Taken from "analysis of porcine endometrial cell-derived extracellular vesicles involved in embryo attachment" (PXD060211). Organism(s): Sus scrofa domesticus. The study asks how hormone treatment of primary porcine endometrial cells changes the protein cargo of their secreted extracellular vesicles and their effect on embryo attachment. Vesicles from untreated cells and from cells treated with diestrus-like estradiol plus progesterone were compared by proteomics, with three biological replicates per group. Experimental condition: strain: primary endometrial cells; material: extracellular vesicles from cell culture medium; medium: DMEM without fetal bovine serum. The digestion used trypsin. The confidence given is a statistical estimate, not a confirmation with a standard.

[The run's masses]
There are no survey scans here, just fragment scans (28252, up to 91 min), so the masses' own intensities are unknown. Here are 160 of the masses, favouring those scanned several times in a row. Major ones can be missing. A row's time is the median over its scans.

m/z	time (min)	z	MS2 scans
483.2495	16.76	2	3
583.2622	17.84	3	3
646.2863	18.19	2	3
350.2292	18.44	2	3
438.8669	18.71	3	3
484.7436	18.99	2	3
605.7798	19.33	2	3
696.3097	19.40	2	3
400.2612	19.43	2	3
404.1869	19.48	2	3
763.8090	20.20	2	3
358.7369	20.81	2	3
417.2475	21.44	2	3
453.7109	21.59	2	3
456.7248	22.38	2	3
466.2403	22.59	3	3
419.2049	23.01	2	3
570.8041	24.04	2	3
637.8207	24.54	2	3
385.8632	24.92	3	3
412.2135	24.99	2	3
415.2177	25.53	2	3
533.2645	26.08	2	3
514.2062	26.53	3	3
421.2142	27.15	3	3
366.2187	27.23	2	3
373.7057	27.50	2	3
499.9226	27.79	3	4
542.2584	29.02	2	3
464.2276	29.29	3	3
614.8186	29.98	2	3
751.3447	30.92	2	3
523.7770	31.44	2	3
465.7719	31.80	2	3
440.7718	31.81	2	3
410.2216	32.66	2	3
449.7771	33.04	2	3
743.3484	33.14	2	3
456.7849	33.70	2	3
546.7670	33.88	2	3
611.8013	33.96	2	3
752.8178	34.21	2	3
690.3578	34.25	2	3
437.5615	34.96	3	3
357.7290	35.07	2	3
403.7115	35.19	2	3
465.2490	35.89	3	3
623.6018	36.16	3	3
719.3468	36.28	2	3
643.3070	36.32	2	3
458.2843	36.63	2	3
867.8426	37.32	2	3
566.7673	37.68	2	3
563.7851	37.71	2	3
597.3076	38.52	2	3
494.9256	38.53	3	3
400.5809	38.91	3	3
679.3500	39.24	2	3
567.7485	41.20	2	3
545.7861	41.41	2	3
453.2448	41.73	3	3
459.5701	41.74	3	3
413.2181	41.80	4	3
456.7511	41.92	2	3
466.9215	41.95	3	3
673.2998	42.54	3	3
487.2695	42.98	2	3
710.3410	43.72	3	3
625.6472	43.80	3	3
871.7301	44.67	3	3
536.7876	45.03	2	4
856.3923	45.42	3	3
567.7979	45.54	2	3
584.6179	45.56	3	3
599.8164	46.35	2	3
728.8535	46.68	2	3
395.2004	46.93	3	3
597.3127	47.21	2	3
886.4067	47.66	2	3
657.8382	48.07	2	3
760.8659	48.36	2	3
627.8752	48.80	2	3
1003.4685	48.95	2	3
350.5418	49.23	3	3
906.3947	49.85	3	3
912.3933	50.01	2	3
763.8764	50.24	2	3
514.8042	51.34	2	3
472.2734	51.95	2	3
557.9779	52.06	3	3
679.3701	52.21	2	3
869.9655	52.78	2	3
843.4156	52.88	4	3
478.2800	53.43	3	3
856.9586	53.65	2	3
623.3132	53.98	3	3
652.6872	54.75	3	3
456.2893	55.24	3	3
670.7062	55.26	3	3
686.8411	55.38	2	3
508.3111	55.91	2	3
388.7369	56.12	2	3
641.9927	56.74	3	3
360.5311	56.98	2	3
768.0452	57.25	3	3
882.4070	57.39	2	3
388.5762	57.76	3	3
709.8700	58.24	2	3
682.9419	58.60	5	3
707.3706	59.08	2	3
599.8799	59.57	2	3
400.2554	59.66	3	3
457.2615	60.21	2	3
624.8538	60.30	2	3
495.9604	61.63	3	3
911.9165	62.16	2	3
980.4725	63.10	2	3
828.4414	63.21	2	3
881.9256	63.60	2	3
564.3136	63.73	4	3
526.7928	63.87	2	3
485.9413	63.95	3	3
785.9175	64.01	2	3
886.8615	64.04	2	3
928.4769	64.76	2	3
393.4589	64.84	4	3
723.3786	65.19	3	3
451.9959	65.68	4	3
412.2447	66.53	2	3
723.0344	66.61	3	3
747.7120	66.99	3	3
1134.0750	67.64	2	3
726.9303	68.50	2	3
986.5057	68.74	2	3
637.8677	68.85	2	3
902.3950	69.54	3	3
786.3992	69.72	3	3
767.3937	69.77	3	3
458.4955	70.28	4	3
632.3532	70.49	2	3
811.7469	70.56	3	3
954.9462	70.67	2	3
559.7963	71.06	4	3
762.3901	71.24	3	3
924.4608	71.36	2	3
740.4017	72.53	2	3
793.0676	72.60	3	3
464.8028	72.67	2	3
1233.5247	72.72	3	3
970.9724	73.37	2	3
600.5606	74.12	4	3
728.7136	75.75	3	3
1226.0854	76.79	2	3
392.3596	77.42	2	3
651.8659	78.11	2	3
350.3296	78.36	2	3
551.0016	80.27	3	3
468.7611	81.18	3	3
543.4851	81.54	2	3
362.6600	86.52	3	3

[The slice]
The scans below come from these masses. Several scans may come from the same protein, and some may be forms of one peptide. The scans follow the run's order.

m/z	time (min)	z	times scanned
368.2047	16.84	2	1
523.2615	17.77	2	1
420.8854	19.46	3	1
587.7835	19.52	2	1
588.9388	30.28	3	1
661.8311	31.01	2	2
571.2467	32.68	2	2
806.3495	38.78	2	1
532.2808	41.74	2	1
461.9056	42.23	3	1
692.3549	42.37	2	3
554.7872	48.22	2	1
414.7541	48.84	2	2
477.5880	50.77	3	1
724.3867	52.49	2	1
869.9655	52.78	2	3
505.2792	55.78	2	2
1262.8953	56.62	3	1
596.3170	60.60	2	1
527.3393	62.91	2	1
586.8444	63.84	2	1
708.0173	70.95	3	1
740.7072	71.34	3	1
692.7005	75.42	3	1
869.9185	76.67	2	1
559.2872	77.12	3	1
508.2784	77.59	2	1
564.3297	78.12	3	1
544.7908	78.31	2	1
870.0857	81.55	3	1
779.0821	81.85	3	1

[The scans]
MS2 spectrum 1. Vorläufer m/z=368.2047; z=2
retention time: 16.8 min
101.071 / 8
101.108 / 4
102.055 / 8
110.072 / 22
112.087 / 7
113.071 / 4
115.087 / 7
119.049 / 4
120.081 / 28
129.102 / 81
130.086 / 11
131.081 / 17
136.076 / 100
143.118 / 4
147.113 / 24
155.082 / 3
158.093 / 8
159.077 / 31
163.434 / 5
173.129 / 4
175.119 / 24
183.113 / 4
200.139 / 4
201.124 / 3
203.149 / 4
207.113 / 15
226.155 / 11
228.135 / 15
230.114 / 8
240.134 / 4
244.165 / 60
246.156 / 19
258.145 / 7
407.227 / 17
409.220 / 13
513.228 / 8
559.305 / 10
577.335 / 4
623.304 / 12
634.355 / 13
Putative peptide: TGAVYPK [high, 99%]
From: Galactose mutarotase (GALM, Q9GKX6)
Fragment annotation: 136.076 [imm Y], 129.102 [y1-H2O], 244.165 [y2], 159.077 [b2], 147.113 [y1], 407.227 [y3], 131.081 [a2], 228.135 [internal GAV], 634.355 [y6], 130.086 [y1-NH3], 226.155 [y2-H2O], 230.114 [b3], 577.335 [y5], 101.108 [imm K]

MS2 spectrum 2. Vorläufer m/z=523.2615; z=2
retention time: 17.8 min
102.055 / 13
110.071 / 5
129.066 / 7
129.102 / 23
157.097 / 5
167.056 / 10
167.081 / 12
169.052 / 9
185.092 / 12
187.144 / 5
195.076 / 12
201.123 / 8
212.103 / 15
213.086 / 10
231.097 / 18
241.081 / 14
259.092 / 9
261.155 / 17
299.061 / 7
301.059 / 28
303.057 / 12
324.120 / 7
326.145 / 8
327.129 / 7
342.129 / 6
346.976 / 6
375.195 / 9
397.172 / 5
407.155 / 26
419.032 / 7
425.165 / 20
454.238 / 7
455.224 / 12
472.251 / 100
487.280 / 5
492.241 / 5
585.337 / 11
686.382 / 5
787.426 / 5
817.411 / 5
Putative peptide: EETTIPNNK [high, 99%]
From: L-lactate dehydrogenase B chain (LDHB, P00336)
Fragment annotation: 472.251 [y4], 129.102 [y1-H2O], 231.097 [a2], 261.155 [y2], 212.103 [internal PN], 241.081 [b2-H2O], 102.055 [a1], 455.224 [y4-NH3], 585.337 [y5], 375.195 [y3], 259.092 [b2], 326.145 [internal PNN], 454.238 [y4-H2O], 342.129 [b3-H2O], 686.382 [y6], 787.426 [y7]

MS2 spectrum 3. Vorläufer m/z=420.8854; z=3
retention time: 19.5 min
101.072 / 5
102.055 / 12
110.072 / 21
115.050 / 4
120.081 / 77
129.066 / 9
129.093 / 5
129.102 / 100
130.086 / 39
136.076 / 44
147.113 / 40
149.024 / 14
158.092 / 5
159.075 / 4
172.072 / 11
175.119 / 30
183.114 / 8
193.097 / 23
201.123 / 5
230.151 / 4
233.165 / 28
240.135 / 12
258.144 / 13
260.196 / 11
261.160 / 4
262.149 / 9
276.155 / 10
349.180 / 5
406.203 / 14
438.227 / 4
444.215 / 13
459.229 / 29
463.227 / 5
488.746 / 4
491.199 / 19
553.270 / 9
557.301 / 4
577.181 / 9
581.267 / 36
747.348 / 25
Putative peptide: IGNTKGDDALEK [fairly high, 90%]
From: Phosphoserine aminotransferase (A0A480X8D9)
Fragment annotation: 129.102 [y1-H2O], 147.113 [y1], 130.086 [y1-NH3], 747.348 [y7], 258.144 [y2-H2O], 102.055 [imm E], 276.155 [y2], 438.227 [y8(2+)], 488.746 [y9(2+)], 557.301 [y5-H2O]

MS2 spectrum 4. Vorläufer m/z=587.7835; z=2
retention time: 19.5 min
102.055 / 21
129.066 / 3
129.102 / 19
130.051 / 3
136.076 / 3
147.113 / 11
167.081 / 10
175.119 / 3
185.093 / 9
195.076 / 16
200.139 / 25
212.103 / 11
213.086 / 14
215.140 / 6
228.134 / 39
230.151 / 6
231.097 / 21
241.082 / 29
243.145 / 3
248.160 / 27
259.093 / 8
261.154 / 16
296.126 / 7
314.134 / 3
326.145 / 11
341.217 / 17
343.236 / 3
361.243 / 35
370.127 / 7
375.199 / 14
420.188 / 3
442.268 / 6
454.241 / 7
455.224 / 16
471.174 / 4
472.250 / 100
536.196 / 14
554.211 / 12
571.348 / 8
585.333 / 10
Against scan 2, the neutral mass is about 129.04 Da heavier. Shared peaks include that scan's b2, y2, y3, y4 and y5.
Putative peptide: EEETTIPNNK [high, 99%]
From: L-lactate dehydrogenase B chain (LDHB, P00336)
Fragment annotation: 472.250 [y4], 241.082 [b2-H2O], 231.097 [a2], 102.055 [a1], 129.102 [y1-H2O], 455.224 [y4-NH3], 261.154 [y2], 375.199 [y3], 147.113 [y1], 326.145 [internal PNN], 212.103 [internal PN], 585.333 [y5], 259.093 [b2], 454.241 [y4-H2O], 370.127 [b3-H2O], 215.140 [internal TI], 471.174 [b4-H2O], 243.145 [y2-H2O]

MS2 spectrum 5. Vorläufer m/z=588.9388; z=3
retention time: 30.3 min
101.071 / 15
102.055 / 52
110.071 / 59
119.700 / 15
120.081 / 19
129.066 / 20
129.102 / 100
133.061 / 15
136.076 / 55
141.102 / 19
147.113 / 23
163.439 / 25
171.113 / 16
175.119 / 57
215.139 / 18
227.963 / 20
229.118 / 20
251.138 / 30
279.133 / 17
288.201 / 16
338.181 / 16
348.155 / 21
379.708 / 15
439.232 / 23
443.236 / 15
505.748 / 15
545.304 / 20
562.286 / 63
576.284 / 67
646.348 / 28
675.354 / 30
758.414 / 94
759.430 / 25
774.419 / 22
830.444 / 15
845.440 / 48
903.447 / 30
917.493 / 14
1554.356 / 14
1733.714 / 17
Putative peptide: EEM(ox)QNNVEVVHTYR picked at isotope +1 [fairly high, 85%]
From: N-myc downstream regulated 1 (NDRG1, A0A0B8RSJ1)
Fragment annotation: 576.284 [y4], 110.071 [imm H], 175.119 [y1], 136.076 [imm Y], 102.055 [a1], 675.354 [y5], 439.232 [y3], 774.419 [y6], 338.181 [y2], 443.236 [y7-H2O(2+)], 101.071 [imm Q]

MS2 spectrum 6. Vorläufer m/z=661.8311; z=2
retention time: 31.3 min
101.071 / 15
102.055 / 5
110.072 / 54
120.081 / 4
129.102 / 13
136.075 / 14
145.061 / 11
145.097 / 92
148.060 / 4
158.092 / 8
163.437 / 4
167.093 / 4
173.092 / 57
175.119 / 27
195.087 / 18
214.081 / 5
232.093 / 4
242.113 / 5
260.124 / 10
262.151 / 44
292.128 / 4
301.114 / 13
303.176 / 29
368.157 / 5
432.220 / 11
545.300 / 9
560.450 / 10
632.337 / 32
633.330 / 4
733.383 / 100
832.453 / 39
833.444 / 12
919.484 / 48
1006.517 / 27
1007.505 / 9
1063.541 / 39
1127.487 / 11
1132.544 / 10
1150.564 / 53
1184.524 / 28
Putative peptide: TASGSSVTSLEGAR [high, 99%]
From: N-myc downstream regulated 1 (NDRG1, A0A0B8RSJ1)
Fragment annotation: 733.383 [y7], 145.097 [a2], 173.092 [b2], 1150.564 [y12], 919.484 [y9], 832.453 [y8], 1063.541 [y11], 632.337 [y6], 303.176 [y3], 1006.517 [y10], 175.119 [y1], 145.061 [internal SG], 432.220 [y4], 260.124 [b3], 545.300 [y5], 158.092 [y1-NH3], 102.055 [imm E], 242.113 [b3-H2O], 214.081 [internal SGS-H2O], 232.093 [internal SGS]

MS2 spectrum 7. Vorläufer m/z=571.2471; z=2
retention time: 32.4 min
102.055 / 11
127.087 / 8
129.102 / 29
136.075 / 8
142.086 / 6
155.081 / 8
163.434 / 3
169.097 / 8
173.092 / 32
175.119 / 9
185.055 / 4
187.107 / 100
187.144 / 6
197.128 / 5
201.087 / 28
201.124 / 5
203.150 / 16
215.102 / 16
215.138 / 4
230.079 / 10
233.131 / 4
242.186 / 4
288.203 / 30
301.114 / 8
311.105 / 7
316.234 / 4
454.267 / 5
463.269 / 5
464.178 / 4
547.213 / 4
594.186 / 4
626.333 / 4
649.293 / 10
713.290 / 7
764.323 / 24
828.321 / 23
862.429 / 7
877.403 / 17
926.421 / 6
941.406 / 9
Putative peptide: AEIDM(diox)M(ox)DIR [fairly high, 90%]
From: Annexin A4 (ANXA4, P08132)
Fragment annotation: 173.092 [a2], 288.203 [y2], 201.087 [b2], 764.323 [y6-CH4SO], 828.321 [y6], 877.403 [y7-CH4SO], 102.055 [imm E], 649.293 [y5-CH4SO], 175.119 [y1], 941.406 [y7], 713.290 [y5]

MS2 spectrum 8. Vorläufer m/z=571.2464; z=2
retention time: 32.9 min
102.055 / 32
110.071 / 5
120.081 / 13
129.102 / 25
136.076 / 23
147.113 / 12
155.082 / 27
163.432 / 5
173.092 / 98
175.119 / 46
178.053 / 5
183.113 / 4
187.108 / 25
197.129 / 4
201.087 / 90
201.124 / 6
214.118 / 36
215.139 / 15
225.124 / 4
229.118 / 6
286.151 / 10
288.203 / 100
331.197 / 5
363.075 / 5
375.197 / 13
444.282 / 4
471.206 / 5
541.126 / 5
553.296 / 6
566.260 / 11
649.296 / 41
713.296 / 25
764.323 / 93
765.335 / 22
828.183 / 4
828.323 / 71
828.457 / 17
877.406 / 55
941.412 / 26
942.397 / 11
The same precursor as scan 7. A modification may sit on another residue here, which would move the fragments between the two sites. The peaks in common include scan 7's b2, y1, y2, y5, y6 and y7.
Putative peptide: AEIDM(ox)M(diox)DIR [fairly high, 90%]
From: Annexin A4 (ANXA4, P08132)
Fragment annotation: 288.203 [y2], 173.092 [a2], 764.323 [y6-CH4SO], 201.087 [b2], 828.323 [y6], 877.406 [y7-CH4SO], 175.119 [y1], 649.296 [y5-CH4SO], 102.055 [imm E], 941.412 [y7], 713.296 [y5], 566.260 [y4], 229.118 [internal ID], 201.124 [internal ID-CO], 541.126 [internal DM(ox)M(diox)D], 471.206 [y7(2+)]

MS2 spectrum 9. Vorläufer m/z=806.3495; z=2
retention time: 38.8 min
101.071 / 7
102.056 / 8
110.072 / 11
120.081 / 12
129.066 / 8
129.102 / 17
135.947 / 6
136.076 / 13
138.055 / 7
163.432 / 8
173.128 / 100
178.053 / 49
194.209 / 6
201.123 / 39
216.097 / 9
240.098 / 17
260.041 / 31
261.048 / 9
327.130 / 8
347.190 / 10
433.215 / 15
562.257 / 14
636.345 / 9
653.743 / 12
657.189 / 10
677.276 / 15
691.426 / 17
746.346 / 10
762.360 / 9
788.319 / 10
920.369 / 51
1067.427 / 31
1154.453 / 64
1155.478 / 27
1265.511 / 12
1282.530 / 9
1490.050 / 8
Putative peptide: SIEQSFDQDESGNR [high, 99%]
From: Syntaxin-2 (A0A4X1UP92)
Fragment annotation: 173.128 [a2], 920.369 [y8], 201.123 [b2], 1067.427 [y9], 433.215 [y4], 677.276 [y6], 562.257 [y5], 1265.511 [y11-NH3], 120.081 [imm F], 788.319 [y7-NH3], 1282.530 [y11], 216.097 [internal QS], 102.056 [imm E], 101.071 [imm Q]

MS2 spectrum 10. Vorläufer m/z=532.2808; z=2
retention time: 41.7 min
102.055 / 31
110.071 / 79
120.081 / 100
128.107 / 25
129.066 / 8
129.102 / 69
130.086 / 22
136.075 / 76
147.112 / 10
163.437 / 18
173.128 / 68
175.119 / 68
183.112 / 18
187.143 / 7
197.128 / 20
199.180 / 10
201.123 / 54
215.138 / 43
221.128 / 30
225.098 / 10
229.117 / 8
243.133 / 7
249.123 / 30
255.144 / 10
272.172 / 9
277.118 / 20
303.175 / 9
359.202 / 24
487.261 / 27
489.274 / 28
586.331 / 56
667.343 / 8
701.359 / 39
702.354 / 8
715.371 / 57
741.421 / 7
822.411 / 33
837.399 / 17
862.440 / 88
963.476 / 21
Putative peptide: VTFEVQSPR picked at isotope +1 [high, 99%]
From: 2'-5'-oligoadenylate synthase 1 (OAS1, Q29599)
Fragment annotation: 120.081 [imm F], 862.440 [y7], 175.119 [y1], 173.128 [a2], 715.371 [y6], 586.331 [y5], 201.123 [b2], 102.055 [imm E], 249.123 [internal TF], 221.128 [internal TF-CO], 487.261 [y4], 359.202 [y3], 963.476 [y8], 277.118 [internal FE], 183.112 [b2-H2O], 255.144 [y2-NH3], 272.172 [y2], 229.117 [internal EV]

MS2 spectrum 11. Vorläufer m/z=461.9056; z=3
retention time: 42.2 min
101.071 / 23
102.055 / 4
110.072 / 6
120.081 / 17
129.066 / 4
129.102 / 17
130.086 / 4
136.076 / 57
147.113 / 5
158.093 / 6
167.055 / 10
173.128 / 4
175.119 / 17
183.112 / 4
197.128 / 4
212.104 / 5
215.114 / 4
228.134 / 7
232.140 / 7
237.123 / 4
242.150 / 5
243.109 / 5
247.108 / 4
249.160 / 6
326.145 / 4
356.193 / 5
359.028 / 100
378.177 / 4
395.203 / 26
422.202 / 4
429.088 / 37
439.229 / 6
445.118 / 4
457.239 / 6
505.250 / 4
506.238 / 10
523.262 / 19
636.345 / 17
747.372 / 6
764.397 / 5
Putative peptide: INQTYQLQYGR [high, 99%]
From: Annexin A4 (ANXA4, P08132)
Fragment annotation: 136.076 [imm Y], 395.203 [y3], 101.071 [imm Q], 523.262 [y4], 175.119 [y1], 636.345 [y5], 506.238 [y4-NH3], 232.140 [y2], 228.134 [b2], 158.093 [y1-NH3], 457.239 [b4], 439.229 [b4-H2O], 747.372 [y6-NH3], 242.150 [internal QL], 243.109 [internal NQ], 356.193 [b3], 764.397 [y6], 215.114 [y2-NH3], 505.250 [y4-H2O], 378.177 [y3-NH3]

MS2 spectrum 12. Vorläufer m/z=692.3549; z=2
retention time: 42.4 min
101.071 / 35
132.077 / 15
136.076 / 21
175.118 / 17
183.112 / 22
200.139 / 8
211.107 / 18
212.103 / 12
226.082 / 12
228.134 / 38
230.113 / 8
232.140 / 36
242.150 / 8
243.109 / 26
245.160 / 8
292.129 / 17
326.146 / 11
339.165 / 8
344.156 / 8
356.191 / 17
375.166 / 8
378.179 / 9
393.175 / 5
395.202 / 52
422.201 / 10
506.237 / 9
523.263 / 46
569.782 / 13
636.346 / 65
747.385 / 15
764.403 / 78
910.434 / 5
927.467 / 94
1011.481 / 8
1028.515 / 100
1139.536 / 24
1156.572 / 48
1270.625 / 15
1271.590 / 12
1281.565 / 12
Same neutral mass as scan 11, in a different charge state and at about the same time. Shared peaks include scan 11's b2, b3, y1, y2, y3, y4, y5 and y6.
Putative peptide: INQTYQLQYGR [high, 99%]
From: Annexin A4 (ANXA4, P08132)
Fragment annotation: 1028.515 [y8], 927.467 [y7], 764.403 [y6], 636.346 [y5], 395.202 [y3], 1156.572 [y9], 523.263 [y4], 228.134 [b2], 232.140 [y2], 101.071 [imm Q], 243.109 [internal NQ], 136.076 [imm Y], 211.107 [b2-NH3], 356.191 [b3], 292.129 [internal YQ], 175.118 [y1], 1270.625 [y10], 569.782 [y9-H2O(2+)], 212.103 [internal QT-H2O], 326.146 [internal NQT-H2O], 378.179 [y3-NH3], 506.237 [y4-NH3], 200.139 [a2], 1011.481 [y8-NH3], 375.166 [internal QTY-H2O], 339.165 [b3-NH3], 344.156 [internal NQT], 230.113 [internal QT], 242.150 [internal QL], 910.434 [y7-NH3], 393.175 [internal QTY]

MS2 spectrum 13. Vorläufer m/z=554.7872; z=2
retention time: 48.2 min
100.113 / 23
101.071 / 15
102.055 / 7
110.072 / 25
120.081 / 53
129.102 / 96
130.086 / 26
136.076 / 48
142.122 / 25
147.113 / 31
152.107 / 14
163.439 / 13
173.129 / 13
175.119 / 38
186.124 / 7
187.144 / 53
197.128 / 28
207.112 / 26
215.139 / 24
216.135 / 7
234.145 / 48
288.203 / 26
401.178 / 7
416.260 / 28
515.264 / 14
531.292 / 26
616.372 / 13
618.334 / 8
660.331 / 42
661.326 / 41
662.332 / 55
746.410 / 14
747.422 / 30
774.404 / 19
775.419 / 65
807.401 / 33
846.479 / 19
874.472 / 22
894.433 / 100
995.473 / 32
Putative peptide: LTSFEDQLR [high, 99%]
From: 2'-5'-oligoadenylate synthase 1 (OAS1, Q29599)
Fragment annotation: 894.433 [y7], 120.081 [imm F], 187.144 [a2], 660.331 [y5], 175.119 [y1], 807.401 [y6], 995.473 [y8], 197.128 [b2-H2O], 416.260 [y3], 288.203 [y2], 531.292 [y4], 215.139 [b2], 101.071 [imm Q], 102.055 [imm E]

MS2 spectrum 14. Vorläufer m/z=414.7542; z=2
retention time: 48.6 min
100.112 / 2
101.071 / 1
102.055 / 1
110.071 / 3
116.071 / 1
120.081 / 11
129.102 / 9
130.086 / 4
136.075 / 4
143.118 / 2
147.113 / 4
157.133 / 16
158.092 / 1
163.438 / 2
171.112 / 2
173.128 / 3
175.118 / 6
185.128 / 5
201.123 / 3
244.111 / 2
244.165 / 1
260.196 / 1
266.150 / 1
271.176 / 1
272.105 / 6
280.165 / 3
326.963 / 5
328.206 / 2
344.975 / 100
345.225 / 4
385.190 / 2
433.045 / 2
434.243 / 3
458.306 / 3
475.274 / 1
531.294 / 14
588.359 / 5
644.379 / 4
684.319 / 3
Putative peptide: AIIPC[+71.0371]IK [low, 45%] / AILPC[+71.0371]IK [low, 45%]
I/L variants: identical fragment masses.
From: RNA helicase (A0A8D1XGK8)
Fragment annotation for the first candidate: 157.133 [a2], 531.294 [y4], 129.102 [y1-H2O], 185.128 [b2], 644.379 [y5], 130.086 [y1-NH3], 147.113 [y1], 434.243 [y3], 385.190 [internal IPC[+71.0371]], 260.196 [y2], 266.150 [y4(2+)]

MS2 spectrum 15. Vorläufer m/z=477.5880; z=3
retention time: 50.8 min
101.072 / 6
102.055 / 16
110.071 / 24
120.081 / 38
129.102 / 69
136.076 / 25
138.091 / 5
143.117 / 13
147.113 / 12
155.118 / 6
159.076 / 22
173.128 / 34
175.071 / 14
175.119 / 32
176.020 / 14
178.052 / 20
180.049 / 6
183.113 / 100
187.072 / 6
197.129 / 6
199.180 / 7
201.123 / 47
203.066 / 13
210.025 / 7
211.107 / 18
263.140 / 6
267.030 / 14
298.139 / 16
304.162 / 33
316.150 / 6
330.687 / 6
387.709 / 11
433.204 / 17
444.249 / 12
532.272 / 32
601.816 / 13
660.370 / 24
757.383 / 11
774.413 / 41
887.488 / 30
Putative peptide: EVDSLLNKVEER [high, 99%]
From: Spermine synthase (A0A8D0Q843)
Fragment annotation: 201.123 [a2], 774.413 [y6], 304.162 [y2], 175.119 [y1], 532.272 [y4], 887.488 [y7], 660.370 [y5], 211.107 [b2-H2O], 433.204 [y3], 102.055 [a1], 175.071 [internal DS-CO], 601.816 [y10(2+)], 203.066 [internal DS], 444.249 [y7(2+)], 387.709 [y6(2+)], 757.383 [y6-NH3], 316.150 [a3], 330.687 [y5(2+)]

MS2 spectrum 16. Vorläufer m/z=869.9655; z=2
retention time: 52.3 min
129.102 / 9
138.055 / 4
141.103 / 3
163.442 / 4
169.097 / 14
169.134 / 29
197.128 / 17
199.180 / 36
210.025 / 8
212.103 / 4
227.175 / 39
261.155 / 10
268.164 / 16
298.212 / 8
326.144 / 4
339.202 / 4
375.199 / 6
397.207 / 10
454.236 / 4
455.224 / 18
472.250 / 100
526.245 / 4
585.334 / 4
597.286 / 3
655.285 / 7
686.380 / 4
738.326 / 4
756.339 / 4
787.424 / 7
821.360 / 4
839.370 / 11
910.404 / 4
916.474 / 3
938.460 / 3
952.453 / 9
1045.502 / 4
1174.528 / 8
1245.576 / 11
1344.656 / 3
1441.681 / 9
Relative to scan 4, this peptide measures about 564.36 Da heavier. Shared peaks include scan 4's y2, y3, y4 and y5.
Putative peptide: LIAPVAEEETTIPNNK [high, 99%]
From: L-lactate dehydrogenase B chain (LDHB, P00336)
Fragment annotation: 472.250 [y4], 227.175 [b2], 199.180 [a2], 169.134 [internal PV-CO], 455.224 [y4-NH3], 197.128 [internal PV], 268.164 [internal APV], 169.097 [internal AP], 1245.576 [y11], 397.207 [internal PVAE], 261.155 [y2], 129.102 [y1-H2O], 298.212 [b3], 787.424 [y7], 375.199 [y3], 526.245 [internal PVAEE], 212.103 [internal PN], 1045.502 [y9], 326.144 [internal PNN], 339.202 [internal APVA], 686.380 [y6], 585.334 [y5], 141.103 [internal AP-CO], 916.474 [y8], 1344.656 [y12]

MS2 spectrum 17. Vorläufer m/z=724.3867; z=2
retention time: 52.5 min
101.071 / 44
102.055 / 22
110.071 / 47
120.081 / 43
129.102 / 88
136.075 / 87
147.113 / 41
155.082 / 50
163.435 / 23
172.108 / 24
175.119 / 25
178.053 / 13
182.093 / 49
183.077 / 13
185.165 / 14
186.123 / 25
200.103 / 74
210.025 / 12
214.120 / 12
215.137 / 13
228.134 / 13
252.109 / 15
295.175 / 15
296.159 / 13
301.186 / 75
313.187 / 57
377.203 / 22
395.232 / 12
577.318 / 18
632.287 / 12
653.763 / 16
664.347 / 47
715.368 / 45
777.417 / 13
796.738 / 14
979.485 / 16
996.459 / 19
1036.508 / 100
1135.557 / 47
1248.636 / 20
Putative peptide: QAIVGSDISSITEK [high, 99%]
From: Interferon-induced protein 44-like (A0A4X1UQ31)
Fragment annotation: 1036.508 [y10], 129.102 [y1-H2O], 200.103 [b2], 313.187 [b3], 182.093 [b2-H2O], 664.347 [y6], 101.071 [a1], 147.113 [y1], 172.108 [a2], 102.055 [imm E], 377.203 [y3], 577.318 [y5], 979.485 [y9], 295.175 [b3-H2O], 183.077 [b2-NH3], 296.159 [b3-NH3], 215.137 [internal IT], 395.232 [b4-NH3]

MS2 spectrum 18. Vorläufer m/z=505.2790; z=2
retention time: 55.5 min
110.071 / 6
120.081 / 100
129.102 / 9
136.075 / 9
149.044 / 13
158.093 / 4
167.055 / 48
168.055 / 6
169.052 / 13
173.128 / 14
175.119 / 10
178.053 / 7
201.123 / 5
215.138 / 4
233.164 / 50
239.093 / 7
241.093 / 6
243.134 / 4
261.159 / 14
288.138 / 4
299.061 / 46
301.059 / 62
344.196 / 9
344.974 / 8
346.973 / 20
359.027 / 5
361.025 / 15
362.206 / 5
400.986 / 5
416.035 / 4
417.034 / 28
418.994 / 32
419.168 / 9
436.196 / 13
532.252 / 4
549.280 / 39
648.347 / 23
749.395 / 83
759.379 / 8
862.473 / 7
Putative peptide: FLTVLC[+71.0371]SR [fairly high, 90%]
From: Annexin A4 (ANXA4, P08132)
Fragment annotation: 120.081 [imm F], 749.395 [y6], 233.164 [a2], 549.280 [y4], 648.347 [y5], 173.128 [internal TV-CO], 261.159 [b2], 436.196 [y3], 175.119 [y1], 344.196 [b3-H2O], 419.168 [y3-NH3], 862.473 [y7], 362.206 [b3], 201.123 [internal TV], 215.138 [internal LT], 158.093 [y1-NH3], 532.252 [y4-NH3], 288.138 [internal LC[+71.0371]]

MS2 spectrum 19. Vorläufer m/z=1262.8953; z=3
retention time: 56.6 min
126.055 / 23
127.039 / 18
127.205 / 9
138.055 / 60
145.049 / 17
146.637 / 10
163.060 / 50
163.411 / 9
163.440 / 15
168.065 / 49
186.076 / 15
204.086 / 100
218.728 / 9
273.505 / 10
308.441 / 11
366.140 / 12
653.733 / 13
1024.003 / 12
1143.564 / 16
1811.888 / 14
Putative peptide: unknown

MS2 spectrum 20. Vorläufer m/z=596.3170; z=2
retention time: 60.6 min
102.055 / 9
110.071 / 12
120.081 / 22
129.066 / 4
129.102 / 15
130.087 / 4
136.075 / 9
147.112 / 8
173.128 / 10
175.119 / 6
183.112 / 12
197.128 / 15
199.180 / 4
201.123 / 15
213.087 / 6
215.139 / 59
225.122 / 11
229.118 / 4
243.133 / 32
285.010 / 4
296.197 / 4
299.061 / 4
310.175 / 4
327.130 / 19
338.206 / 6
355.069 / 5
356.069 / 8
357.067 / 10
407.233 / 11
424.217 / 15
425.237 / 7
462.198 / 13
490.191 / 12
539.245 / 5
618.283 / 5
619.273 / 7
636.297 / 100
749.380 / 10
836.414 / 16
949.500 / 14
Putative peptide: ELLSIPDNYK [high, 99%]
From: Phosphoserine aminotransferase (A0A480X8D9)
Fragment annotation: 636.297 [y5], 215.139 [a2], 243.133 [b2], 327.130 [internal PDN], 836.414 [y7], 424.217 [y3], 201.123 [internal LS], 129.102 [y1-H2O], 949.500 [y8], 490.191 [internal PDNY], 183.112 [internal LS-H2O], 225.122 [b2-H2O], 173.128 [internal LS-CO], 749.380 [y6], 102.055 [a1], 136.075 [imm Y], 147.112 [y1], 425.237 [b4-H2O], 619.273 [y5-NH3], 338.206 [b3-H2O], 213.087 [internal PD], 618.283 [y5-H2O], 539.245 [y4], 130.087 [y1-NH3], 310.175 [y2]

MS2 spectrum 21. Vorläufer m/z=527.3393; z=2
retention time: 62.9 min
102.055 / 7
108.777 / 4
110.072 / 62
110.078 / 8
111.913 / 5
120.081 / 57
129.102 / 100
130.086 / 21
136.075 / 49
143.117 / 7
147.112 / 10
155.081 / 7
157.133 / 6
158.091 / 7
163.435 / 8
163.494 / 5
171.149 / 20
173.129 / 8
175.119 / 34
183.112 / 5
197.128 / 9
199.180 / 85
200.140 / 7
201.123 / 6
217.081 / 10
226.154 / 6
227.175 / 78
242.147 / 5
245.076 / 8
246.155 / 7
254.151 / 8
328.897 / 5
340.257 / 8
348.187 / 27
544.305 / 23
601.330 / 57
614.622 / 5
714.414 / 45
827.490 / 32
Putative peptide: ILLLGPVGSGK [high, 99%]
From: Interferon-induced protein 44-like (A0A4X1UQ31)
Fragment annotation: 129.102 [y1-H2O], 199.180 [a2], 227.175 [b2], 601.330 [y7], 714.414 [y8], 827.490 [y9], 348.187 [y4], 544.305 [y6], 130.086 [y1-NH3], 147.112 [y1], 197.128 [internal PV], 340.257 [b3], 254.151 [internal GPV], 155.081 [internal GP]

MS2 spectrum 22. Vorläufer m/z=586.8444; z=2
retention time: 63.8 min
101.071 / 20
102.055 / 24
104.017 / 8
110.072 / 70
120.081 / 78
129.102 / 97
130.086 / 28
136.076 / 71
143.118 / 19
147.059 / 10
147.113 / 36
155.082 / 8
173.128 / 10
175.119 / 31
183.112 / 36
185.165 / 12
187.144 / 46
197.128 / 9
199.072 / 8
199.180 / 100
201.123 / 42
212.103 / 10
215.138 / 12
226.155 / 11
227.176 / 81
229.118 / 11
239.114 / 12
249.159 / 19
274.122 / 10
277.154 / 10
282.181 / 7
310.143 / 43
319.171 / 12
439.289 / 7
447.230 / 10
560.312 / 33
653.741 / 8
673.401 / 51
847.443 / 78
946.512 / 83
Putative peptide: ILVC[+71.0371]LLQGSR [fairly high, 90%]
From: Annexin (ANXA8, A0A8D1VJG8)
Fragment annotation: 199.180 [a2], 946.512 [y8], 227.176 [b2], 847.443 [y7], 673.401 [y6], 560.312 [y5], 175.119 [y1], 101.071 [imm Q], 319.171 [y3], 447.230 [y4]

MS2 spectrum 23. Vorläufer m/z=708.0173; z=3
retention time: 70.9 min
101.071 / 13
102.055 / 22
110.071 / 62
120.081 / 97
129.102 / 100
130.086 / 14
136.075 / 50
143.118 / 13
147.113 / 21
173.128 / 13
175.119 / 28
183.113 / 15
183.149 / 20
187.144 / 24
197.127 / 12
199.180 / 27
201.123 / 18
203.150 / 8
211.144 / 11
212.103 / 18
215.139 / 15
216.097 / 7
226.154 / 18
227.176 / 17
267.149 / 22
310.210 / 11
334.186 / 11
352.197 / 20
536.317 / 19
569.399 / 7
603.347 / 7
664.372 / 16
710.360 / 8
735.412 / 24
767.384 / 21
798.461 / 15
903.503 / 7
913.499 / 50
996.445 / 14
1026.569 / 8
Putative peptide: KFVEVM(ox)TEYNEAQTLFR picked at isotope +1 [fairly high, 90%]
From: Syntaxin-2 (A0A4X1UP92)
Fragment annotation: 120.081 [imm F], 136.075 [imm Y], 175.119 [y1], 735.412 [y6], 102.055 [imm E], 536.317 [y4], 664.372 [y5], 101.071 [imm Q], 603.347 [b5]

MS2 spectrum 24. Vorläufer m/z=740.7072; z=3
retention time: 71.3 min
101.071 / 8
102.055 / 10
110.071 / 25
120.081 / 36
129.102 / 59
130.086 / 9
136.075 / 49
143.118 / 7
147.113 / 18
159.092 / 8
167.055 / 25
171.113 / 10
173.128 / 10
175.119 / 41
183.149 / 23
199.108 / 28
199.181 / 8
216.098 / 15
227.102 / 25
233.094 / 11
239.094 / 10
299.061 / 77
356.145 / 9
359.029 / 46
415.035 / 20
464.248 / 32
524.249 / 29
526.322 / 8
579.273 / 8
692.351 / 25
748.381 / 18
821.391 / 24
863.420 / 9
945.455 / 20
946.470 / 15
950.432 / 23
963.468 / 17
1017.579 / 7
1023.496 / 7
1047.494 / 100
Putative peptide: KLDDYLNTPLPEEIDTSTR [high, 99%]
From: Chloride intracellular channel protein (CLIC5, A0A5G2Q7W2)
Fragment annotation: 1047.494 [y9], 136.075 [imm Y], 175.119 [y1], 464.248 [y4], 524.249 [y9(2+)], 199.108 [internal TP], 227.102 [internal PE], 692.351 [y6], 821.391 [y7], 950.432 [y8], 945.455 [b8-H2O], 748.381 [b6], 963.468 [b8], 216.098 [internal NT], 946.470 [b8-NH3], 102.055 [imm E], 171.113 [internal TP-CO], 356.145 [internal PEE], 579.273 [y5], 1023.496 [b18(2+)]

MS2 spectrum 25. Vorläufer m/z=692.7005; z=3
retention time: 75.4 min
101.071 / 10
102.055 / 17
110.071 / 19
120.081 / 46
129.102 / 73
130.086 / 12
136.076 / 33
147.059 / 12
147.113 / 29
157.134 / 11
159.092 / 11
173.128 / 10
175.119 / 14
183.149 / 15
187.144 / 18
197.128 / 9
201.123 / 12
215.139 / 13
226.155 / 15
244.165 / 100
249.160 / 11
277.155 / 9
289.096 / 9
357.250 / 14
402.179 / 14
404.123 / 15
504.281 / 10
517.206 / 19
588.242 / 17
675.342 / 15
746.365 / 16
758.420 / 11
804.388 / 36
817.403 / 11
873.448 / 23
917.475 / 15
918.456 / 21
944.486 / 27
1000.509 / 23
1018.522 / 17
Putative peptide: KFLDGDELTLADC[+71.0371]NLLPK [fairly high, 90%]
From: Chloride intracellular channel protein (CLIC5, A0A5G2Q7W2)
Fragment annotation: 244.165 [y2], 129.102 [y1-H2O], 120.081 [imm F], 147.113 [y1], 944.486 [y8], 873.448 [y7], 918.456 [b8], 517.206 [internal DC[+71.0371]NL], 102.055 [imm E], 404.123 [internal DC[+71.0371]N], 226.155 [y2-H2O], 402.179 [internal C[+71.0371]NL], 357.250 [y3], 130.086 [y1-NH3], 758.420 [y6], 504.281 [b4]

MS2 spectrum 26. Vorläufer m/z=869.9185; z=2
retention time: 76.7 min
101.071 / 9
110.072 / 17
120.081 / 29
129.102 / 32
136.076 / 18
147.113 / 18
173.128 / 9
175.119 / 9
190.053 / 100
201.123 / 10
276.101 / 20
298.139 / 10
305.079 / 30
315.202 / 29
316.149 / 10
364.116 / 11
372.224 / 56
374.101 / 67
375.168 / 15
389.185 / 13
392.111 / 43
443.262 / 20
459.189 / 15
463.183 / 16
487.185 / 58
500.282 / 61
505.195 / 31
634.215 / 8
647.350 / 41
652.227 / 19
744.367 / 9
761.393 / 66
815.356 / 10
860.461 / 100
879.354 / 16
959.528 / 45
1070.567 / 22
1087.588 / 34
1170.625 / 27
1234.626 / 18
Putative peptide: (ac)-M(ox)DSLM(ox)QVVNFGAGPAK [fairly high, 90%]
From: Phosphoserine aminotransferase (A0A480X8D9)
Fragment annotation: 860.461 [y9], 190.053 [b1], 374.101 [b3-H2O], 761.393 [y8], 500.282 [y6], 487.185 [b4-H2O], 372.224 [y4], 959.528 [y10], 392.111 [b3], 647.350 [y7], 1087.588 [y11], 129.102 [y1-H2O], 505.195 [b4], 305.079 [b2], 315.202 [y3], 120.081 [imm F], 1170.625 [y12-CH4SO], 1070.567 [y11-NH3], 276.101 [internal M(ox)Q], 443.262 [y5], 652.227 [b5], 147.113 [y1], 1234.626 [y12], 879.354 [b7], 463.183 [internal DSLM(ox)], 375.168 [internal M(ox)QV], 389.185 [internal LM(ox)Q], 364.116 [a3], 316.149 [internal DSL], 201.123 [y2-NH3], 298.139 [internal DSL-H2O], 815.356 [b7-CH4SO], 101.071 [imm Q], 744.367 [y8-NH3], 634.215 [b5-H2O]

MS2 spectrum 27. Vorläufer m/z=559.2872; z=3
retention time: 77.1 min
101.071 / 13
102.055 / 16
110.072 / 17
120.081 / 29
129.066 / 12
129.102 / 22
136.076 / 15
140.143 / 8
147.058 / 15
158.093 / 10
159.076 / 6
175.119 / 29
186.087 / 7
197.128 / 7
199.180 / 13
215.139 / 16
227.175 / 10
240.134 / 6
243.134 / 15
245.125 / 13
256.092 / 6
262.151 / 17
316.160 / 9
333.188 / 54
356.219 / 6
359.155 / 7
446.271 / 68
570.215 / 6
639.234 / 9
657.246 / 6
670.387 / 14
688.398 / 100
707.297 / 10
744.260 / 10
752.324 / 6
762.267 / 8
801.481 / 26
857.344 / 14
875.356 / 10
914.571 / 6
Putative peptide: GAGTDEGC[+71.0371]LIEILASR [fairly high, 90%]
From: Annexin A4 (ANXA4, P08132)
Fragment annotation: 688.398 [y6], 446.271 [y4], 333.188 [y3], 175.119 [y1], 801.481 [y7], 262.151 [y2], 215.139 [internal IE-CO], 102.055 [imm E], 243.134 [internal IE], 670.387 [y6-H2O], 857.344 [b9-H2O], 101.071 [a2], 199.180 [internal LI-CO], 245.125 [y2-NH3], 129.066 [b2], 158.093 [a3], 744.260 [b8-H2O], 227.175 [internal LI], 875.356 [b9], 316.160 [y3-NH3], 762.267 [b8], 186.087 [b3], 914.571 [y8], 356.219 [internal LIE], 570.215 [b7-H2O], 159.076 [internal GT]

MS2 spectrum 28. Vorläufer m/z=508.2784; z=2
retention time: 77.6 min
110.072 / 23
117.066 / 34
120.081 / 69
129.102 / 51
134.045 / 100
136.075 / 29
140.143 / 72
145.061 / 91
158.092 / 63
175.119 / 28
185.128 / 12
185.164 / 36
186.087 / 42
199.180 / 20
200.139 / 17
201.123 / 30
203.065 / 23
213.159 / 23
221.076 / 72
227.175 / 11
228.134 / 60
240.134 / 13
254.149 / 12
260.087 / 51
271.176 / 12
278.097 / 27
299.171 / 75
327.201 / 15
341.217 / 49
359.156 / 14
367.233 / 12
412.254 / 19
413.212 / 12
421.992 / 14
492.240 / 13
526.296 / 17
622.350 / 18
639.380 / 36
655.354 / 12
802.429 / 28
Putative peptide: NALLNLVGSD [high, 99%]
From: Annexin (ANXA8, A0A8D1VJG8)
Fragment annotation: 134.045 [y1], 145.061 [internal GS], 299.171 [b3], 221.076 [y2], 158.092 [a2], 228.134 [internal LN], 260.087 [y3-H2O], 341.217 [internal LLN], 186.087 [b2], 639.380 [b6], 185.164 [internal LV-CO], 117.066 [internal GS-CO], 278.097 [y3], 203.065 [y2-H2O], 213.159 [internal LV], 199.180 [internal LL-CO], 412.254 [b4], 622.350 [b6-NH3], 200.139 [internal LN-CO], 526.296 [b5], 327.201 [internal NLV], 359.156 [y4-H2O], 185.128 [internal AL], 271.176 [a3], 227.175 [internal LL]

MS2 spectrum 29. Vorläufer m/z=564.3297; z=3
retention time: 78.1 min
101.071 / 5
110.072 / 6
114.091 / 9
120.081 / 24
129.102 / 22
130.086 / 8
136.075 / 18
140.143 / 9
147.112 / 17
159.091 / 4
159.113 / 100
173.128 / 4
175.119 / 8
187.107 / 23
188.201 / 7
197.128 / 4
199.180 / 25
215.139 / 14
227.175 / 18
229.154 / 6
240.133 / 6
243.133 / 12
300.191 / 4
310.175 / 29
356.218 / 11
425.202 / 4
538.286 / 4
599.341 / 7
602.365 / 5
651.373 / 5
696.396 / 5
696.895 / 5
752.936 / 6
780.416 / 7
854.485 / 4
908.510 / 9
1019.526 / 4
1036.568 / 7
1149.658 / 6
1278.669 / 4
Putative peptide: SVLLEIQKELLDYK [fairly high, 90%]
From: Phosphoserine aminotransferase (A0A480X8D9)
Fragment annotation: 159.113 [a2], 310.175 [y2], 199.180 [internal LL-CO], 187.107 [b2], 129.102 [y1-H2O], 136.075 [imm Y], 227.175 [internal LL], 147.112 [y1], 215.139 [internal LE-CO], 243.133 [internal LE], 356.218 [internal LLE], 908.510 [y7], 130.086 [y1-NH3], 780.416 [y6], 1036.568 [y8], 752.936 [y12(2+)], 1149.658 [y9], 101.071 [imm Q], 696.895 [y11(2+) 13C], 696.396 [y11(2+)], 651.373 [y5], 538.286 [y4], 425.202 [y3], 300.191 [b3], 1019.526 [y8-NH3]

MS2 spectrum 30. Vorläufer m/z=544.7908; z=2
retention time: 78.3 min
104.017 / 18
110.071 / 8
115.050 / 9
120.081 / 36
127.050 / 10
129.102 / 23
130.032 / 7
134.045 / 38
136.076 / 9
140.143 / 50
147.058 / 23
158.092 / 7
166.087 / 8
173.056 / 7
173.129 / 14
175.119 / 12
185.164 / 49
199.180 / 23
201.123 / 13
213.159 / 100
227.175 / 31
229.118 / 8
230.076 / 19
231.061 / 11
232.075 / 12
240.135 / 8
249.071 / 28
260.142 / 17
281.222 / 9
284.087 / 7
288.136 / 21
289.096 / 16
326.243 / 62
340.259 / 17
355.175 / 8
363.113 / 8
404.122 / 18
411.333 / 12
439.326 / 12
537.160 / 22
Putative peptide: VLLILC[+71.0371]GGDD [fairly high, 90%]
From: Annexin A4 (ANXA4, P08132)
Fragment annotation: 213.159 [b2], 326.243 [b3], 185.164 [a2], 134.045 [y1], 227.175 [internal LL], 249.071 [y2], 199.180 [internal LL-CO], 537.160 [y5], 288.136 [internal LC[+71.0371]], 230.076 [internal GGD], 404.122 [internal C[+71.0371]GGD], 340.259 [internal LLI], 260.142 [internal LC[+71.0371]-CO], 289.096 [internal C[+71.0371]GG], 439.326 [b4], 411.333 [a4], 232.075 [internal C[+71.0371]G], 231.061 [y2-H2O], 115.050 [internal GG], 363.113 [y4], 173.056 [internal GD]

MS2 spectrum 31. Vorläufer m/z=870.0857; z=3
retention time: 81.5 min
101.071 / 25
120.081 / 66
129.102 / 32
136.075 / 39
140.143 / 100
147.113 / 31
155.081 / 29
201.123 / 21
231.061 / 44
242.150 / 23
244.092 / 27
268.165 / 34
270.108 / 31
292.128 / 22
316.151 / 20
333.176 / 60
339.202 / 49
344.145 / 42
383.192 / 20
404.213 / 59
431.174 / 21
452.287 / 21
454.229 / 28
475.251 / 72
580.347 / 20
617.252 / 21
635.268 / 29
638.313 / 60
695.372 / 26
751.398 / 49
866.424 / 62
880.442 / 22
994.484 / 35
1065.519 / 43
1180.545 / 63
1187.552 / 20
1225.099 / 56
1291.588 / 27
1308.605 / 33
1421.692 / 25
Putative peptide: DDLSGFVDPGLALQDAQDLYAAGEK [high, 99%]
From: Annexin (ANXA8, A0A8D1VJG8)
Fragment annotation: 475.251 [y5], 120.081 [imm F], 1180.545 [y11], 866.424 [y8], 333.176 [y3], 638.313 [y6], 404.213 [y4], 751.398 [y7], 339.202 [internal PGLA], 231.061 [b2], 1065.519 [y10], 344.145 [b3], 136.075 [imm Y], 994.484 [y9], 268.165 [internal PGL], 1308.605 [y12], 129.102 [y1-H2O], 147.113 [y1], 270.108 [internal DPG], 155.081 [internal PG], 635.268 [b6], 244.092 [internal QD], 1291.588 [y12-NH3], 101.071 [imm Q], 1421.692 [y13], 242.150 [internal LQ], 292.128 [internal SGF], 880.442 [y17(2+)], 431.174 [b4], 617.252 [b6-H2O], 201.123 [internal LS], 452.287 [internal PGLAL], 383.192 [internal DPGL], 580.347 [internal PGLALQ], 316.151 [a3], 1187.552 [b12]

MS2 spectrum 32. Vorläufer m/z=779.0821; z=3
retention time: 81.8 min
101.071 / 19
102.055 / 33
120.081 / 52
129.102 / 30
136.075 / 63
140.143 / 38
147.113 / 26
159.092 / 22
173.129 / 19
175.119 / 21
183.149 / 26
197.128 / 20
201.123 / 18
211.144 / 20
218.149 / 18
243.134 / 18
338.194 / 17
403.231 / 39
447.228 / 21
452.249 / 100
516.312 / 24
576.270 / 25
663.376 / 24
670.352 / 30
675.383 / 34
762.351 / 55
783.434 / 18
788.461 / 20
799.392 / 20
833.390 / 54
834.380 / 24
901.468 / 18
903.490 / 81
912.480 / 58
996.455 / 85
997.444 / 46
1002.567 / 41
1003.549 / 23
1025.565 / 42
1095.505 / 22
Putative peptide: LPPQYALELLTVYAWEQGSR picked at isotope +1 [high, 99%]
From: 2'-5'-oligoadenylate synthase 1 (OAS1, Q29599)
Fragment annotation: 996.455 [y8], 136.075 [imm Y], 912.480 [b8], 762.351 [y6], 833.390 [y7], 1025.565 [b9], 102.055 [imm E], 670.352 [b6], 183.149 [a2], 576.270 [y5], 1095.505 [y9], 159.092 [imm W], 175.119 [y1], 447.228 [y4], 211.144 [b2], 101.071 [imm Q], 173.129 [internal TV-CO], 243.134 [internal LE], 201.123 [internal TV], 783.434 [b7]

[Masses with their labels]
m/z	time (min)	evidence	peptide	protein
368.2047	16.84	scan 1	TGAVYPK	GALM
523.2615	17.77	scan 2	EETTIPNNK	LDHB
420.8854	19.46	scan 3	IGNTKGDDALEK	Phosphoserine aminotransferase (A0A480X8D9)
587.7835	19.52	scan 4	EEETTIPNNK	LDHB
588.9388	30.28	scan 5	EEM(ox)QNNVEVVHTYR picked at isotope +1	NDRG1
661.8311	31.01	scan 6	TASGSSVTSLEGAR	NDRG1
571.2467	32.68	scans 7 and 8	AEIDM(ox)M(diox)DIR	ANXA4
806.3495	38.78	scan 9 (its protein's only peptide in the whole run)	SIEQSFDQDESGNR	Syntaxin-2 (A0A4X1UP92) (rests on one peptide)
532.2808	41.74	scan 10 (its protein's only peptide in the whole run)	VTFEVQSPR picked at isotope +1	OAS1 (rests on one peptide)
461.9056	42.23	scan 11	INQTYQLQYGR	ANXA4
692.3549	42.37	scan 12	INQTYQLQYGR	ANXA4
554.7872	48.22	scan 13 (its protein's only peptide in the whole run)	LTSFEDQLR	OAS1 (rests on one peptide)
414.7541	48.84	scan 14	AIIPC[+71.0371]IK (I or L uncertain)	RNA helicase (A0A8D1XGK8)
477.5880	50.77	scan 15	EVDSLLNKVEER	Spermine synthase (A0A8D0Q843)
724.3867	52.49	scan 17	QAIVGSDISSITEK	Interferon-induced protein 44-like (A0A4X1UQ31)
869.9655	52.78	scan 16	LIAPVAEEETTIPNNK	LDHB
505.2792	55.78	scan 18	FLTVLC[+71.0371]SR	ANXA4
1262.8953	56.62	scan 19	not assigned	-
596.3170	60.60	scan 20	ELLSIPDNYK	Phosphoserine aminotransferase (A0A480X8D9)
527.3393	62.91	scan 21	ILLLGPVGSGK	Interferon-induced protein 44-like (A0A4X1UQ31)
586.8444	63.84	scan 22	ILVC[+71.0371]LLQGSR	ANXA8
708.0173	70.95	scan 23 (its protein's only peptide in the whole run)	KFVEVM(ox)TEYNEAQTLFR picked at isotope +1	Syntaxin-2 (A0A4X1UP92) (rests on one peptide)
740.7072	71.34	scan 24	KLDDYLNTPLPEEIDTSTR	CLIC5
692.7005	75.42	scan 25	KFLDGDELTLADC[+71.0371]NLLPK	CLIC5
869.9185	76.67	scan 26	(ac)-M(ox)DSLM(ox)QVVNFGAGPAK	Phosphoserine aminotransferase (A0A480X8D9)
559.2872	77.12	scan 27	GAGTDEGC[+71.0371]LIEILASR	ANXA4
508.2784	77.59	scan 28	NALLNLVGSD	ANXA8
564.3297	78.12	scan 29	SVLLEIQKELLDYK	Phosphoserine aminotransferase (A0A480X8D9)
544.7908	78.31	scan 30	VLLILC[+71.0371]GGDD	ANXA4
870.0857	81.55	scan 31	DDLSGFVDPGLALQDAQDLYAAGEK	ANXA8
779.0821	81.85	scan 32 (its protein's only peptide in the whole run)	LPPQYALELLTVYAWEQGSR picked at isotope +1	OAS1 (rests on one peptide)

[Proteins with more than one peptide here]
- Scans 2, 4 and 16: 3 peptides of L-lactate dehydrogenase B chain (LDHB, P00336). These scans cover residues 8-23 of its 334 residues.
- Scans 3, 20, 26 and 29: 4 peptides of Phosphoserine aminotransferase (A0A480X8D9). These scans cover residues 24-39, 43-56, 85-94 and 330-341 of its 393 residues.
- Scans 5 and 6: 2 peptides of N-myc downstream regulated 1 (NDRG1, A0A0B8RSJ1). These scans cover residues 199-212 and 328-341 of its 384 residues.
- Scans 7, 8, 11, 12, 18, 27 and 30: 5 peptides of Annexin A4 (ANXA4, P08132). These scans cover residues 101-116, 124-134, 193-200, 276-284 and 310-319 of its 319 residues.
- Scans 9 and 23: 2 peptides of Syntaxin-2 (A0A4X1UP92). These scans cover residues 94-107 and 125-141 of its 328 residues.
- Scans 10, 13 and 32: 3 peptides of 2'-5'-oligoadenylate synthase 1 (OAS1, Q29599). These scans cover residues 84-92, 116-124 and 226-245 of its 349 residues.
- Scans 17 and 21: 2 peptides of Interferon-induced protein 44-like (A0A4X1UQ31). These scans cover residues 307-317 and 335-348 of its 546 residues.
- Scans 22, 28 and 31: 3 peptides of Annexin (ANXA8, A0A8D1VJG8). These scans cover residues 185-219 and 344-353 of its 354 residues.
- Scans 24 and 25: 2 peptides of Chloride intracellular channel protein (CLIC5, A0A5G2Q7W2). These scans cover residues 308-326 and 336-353 of its 413 residues.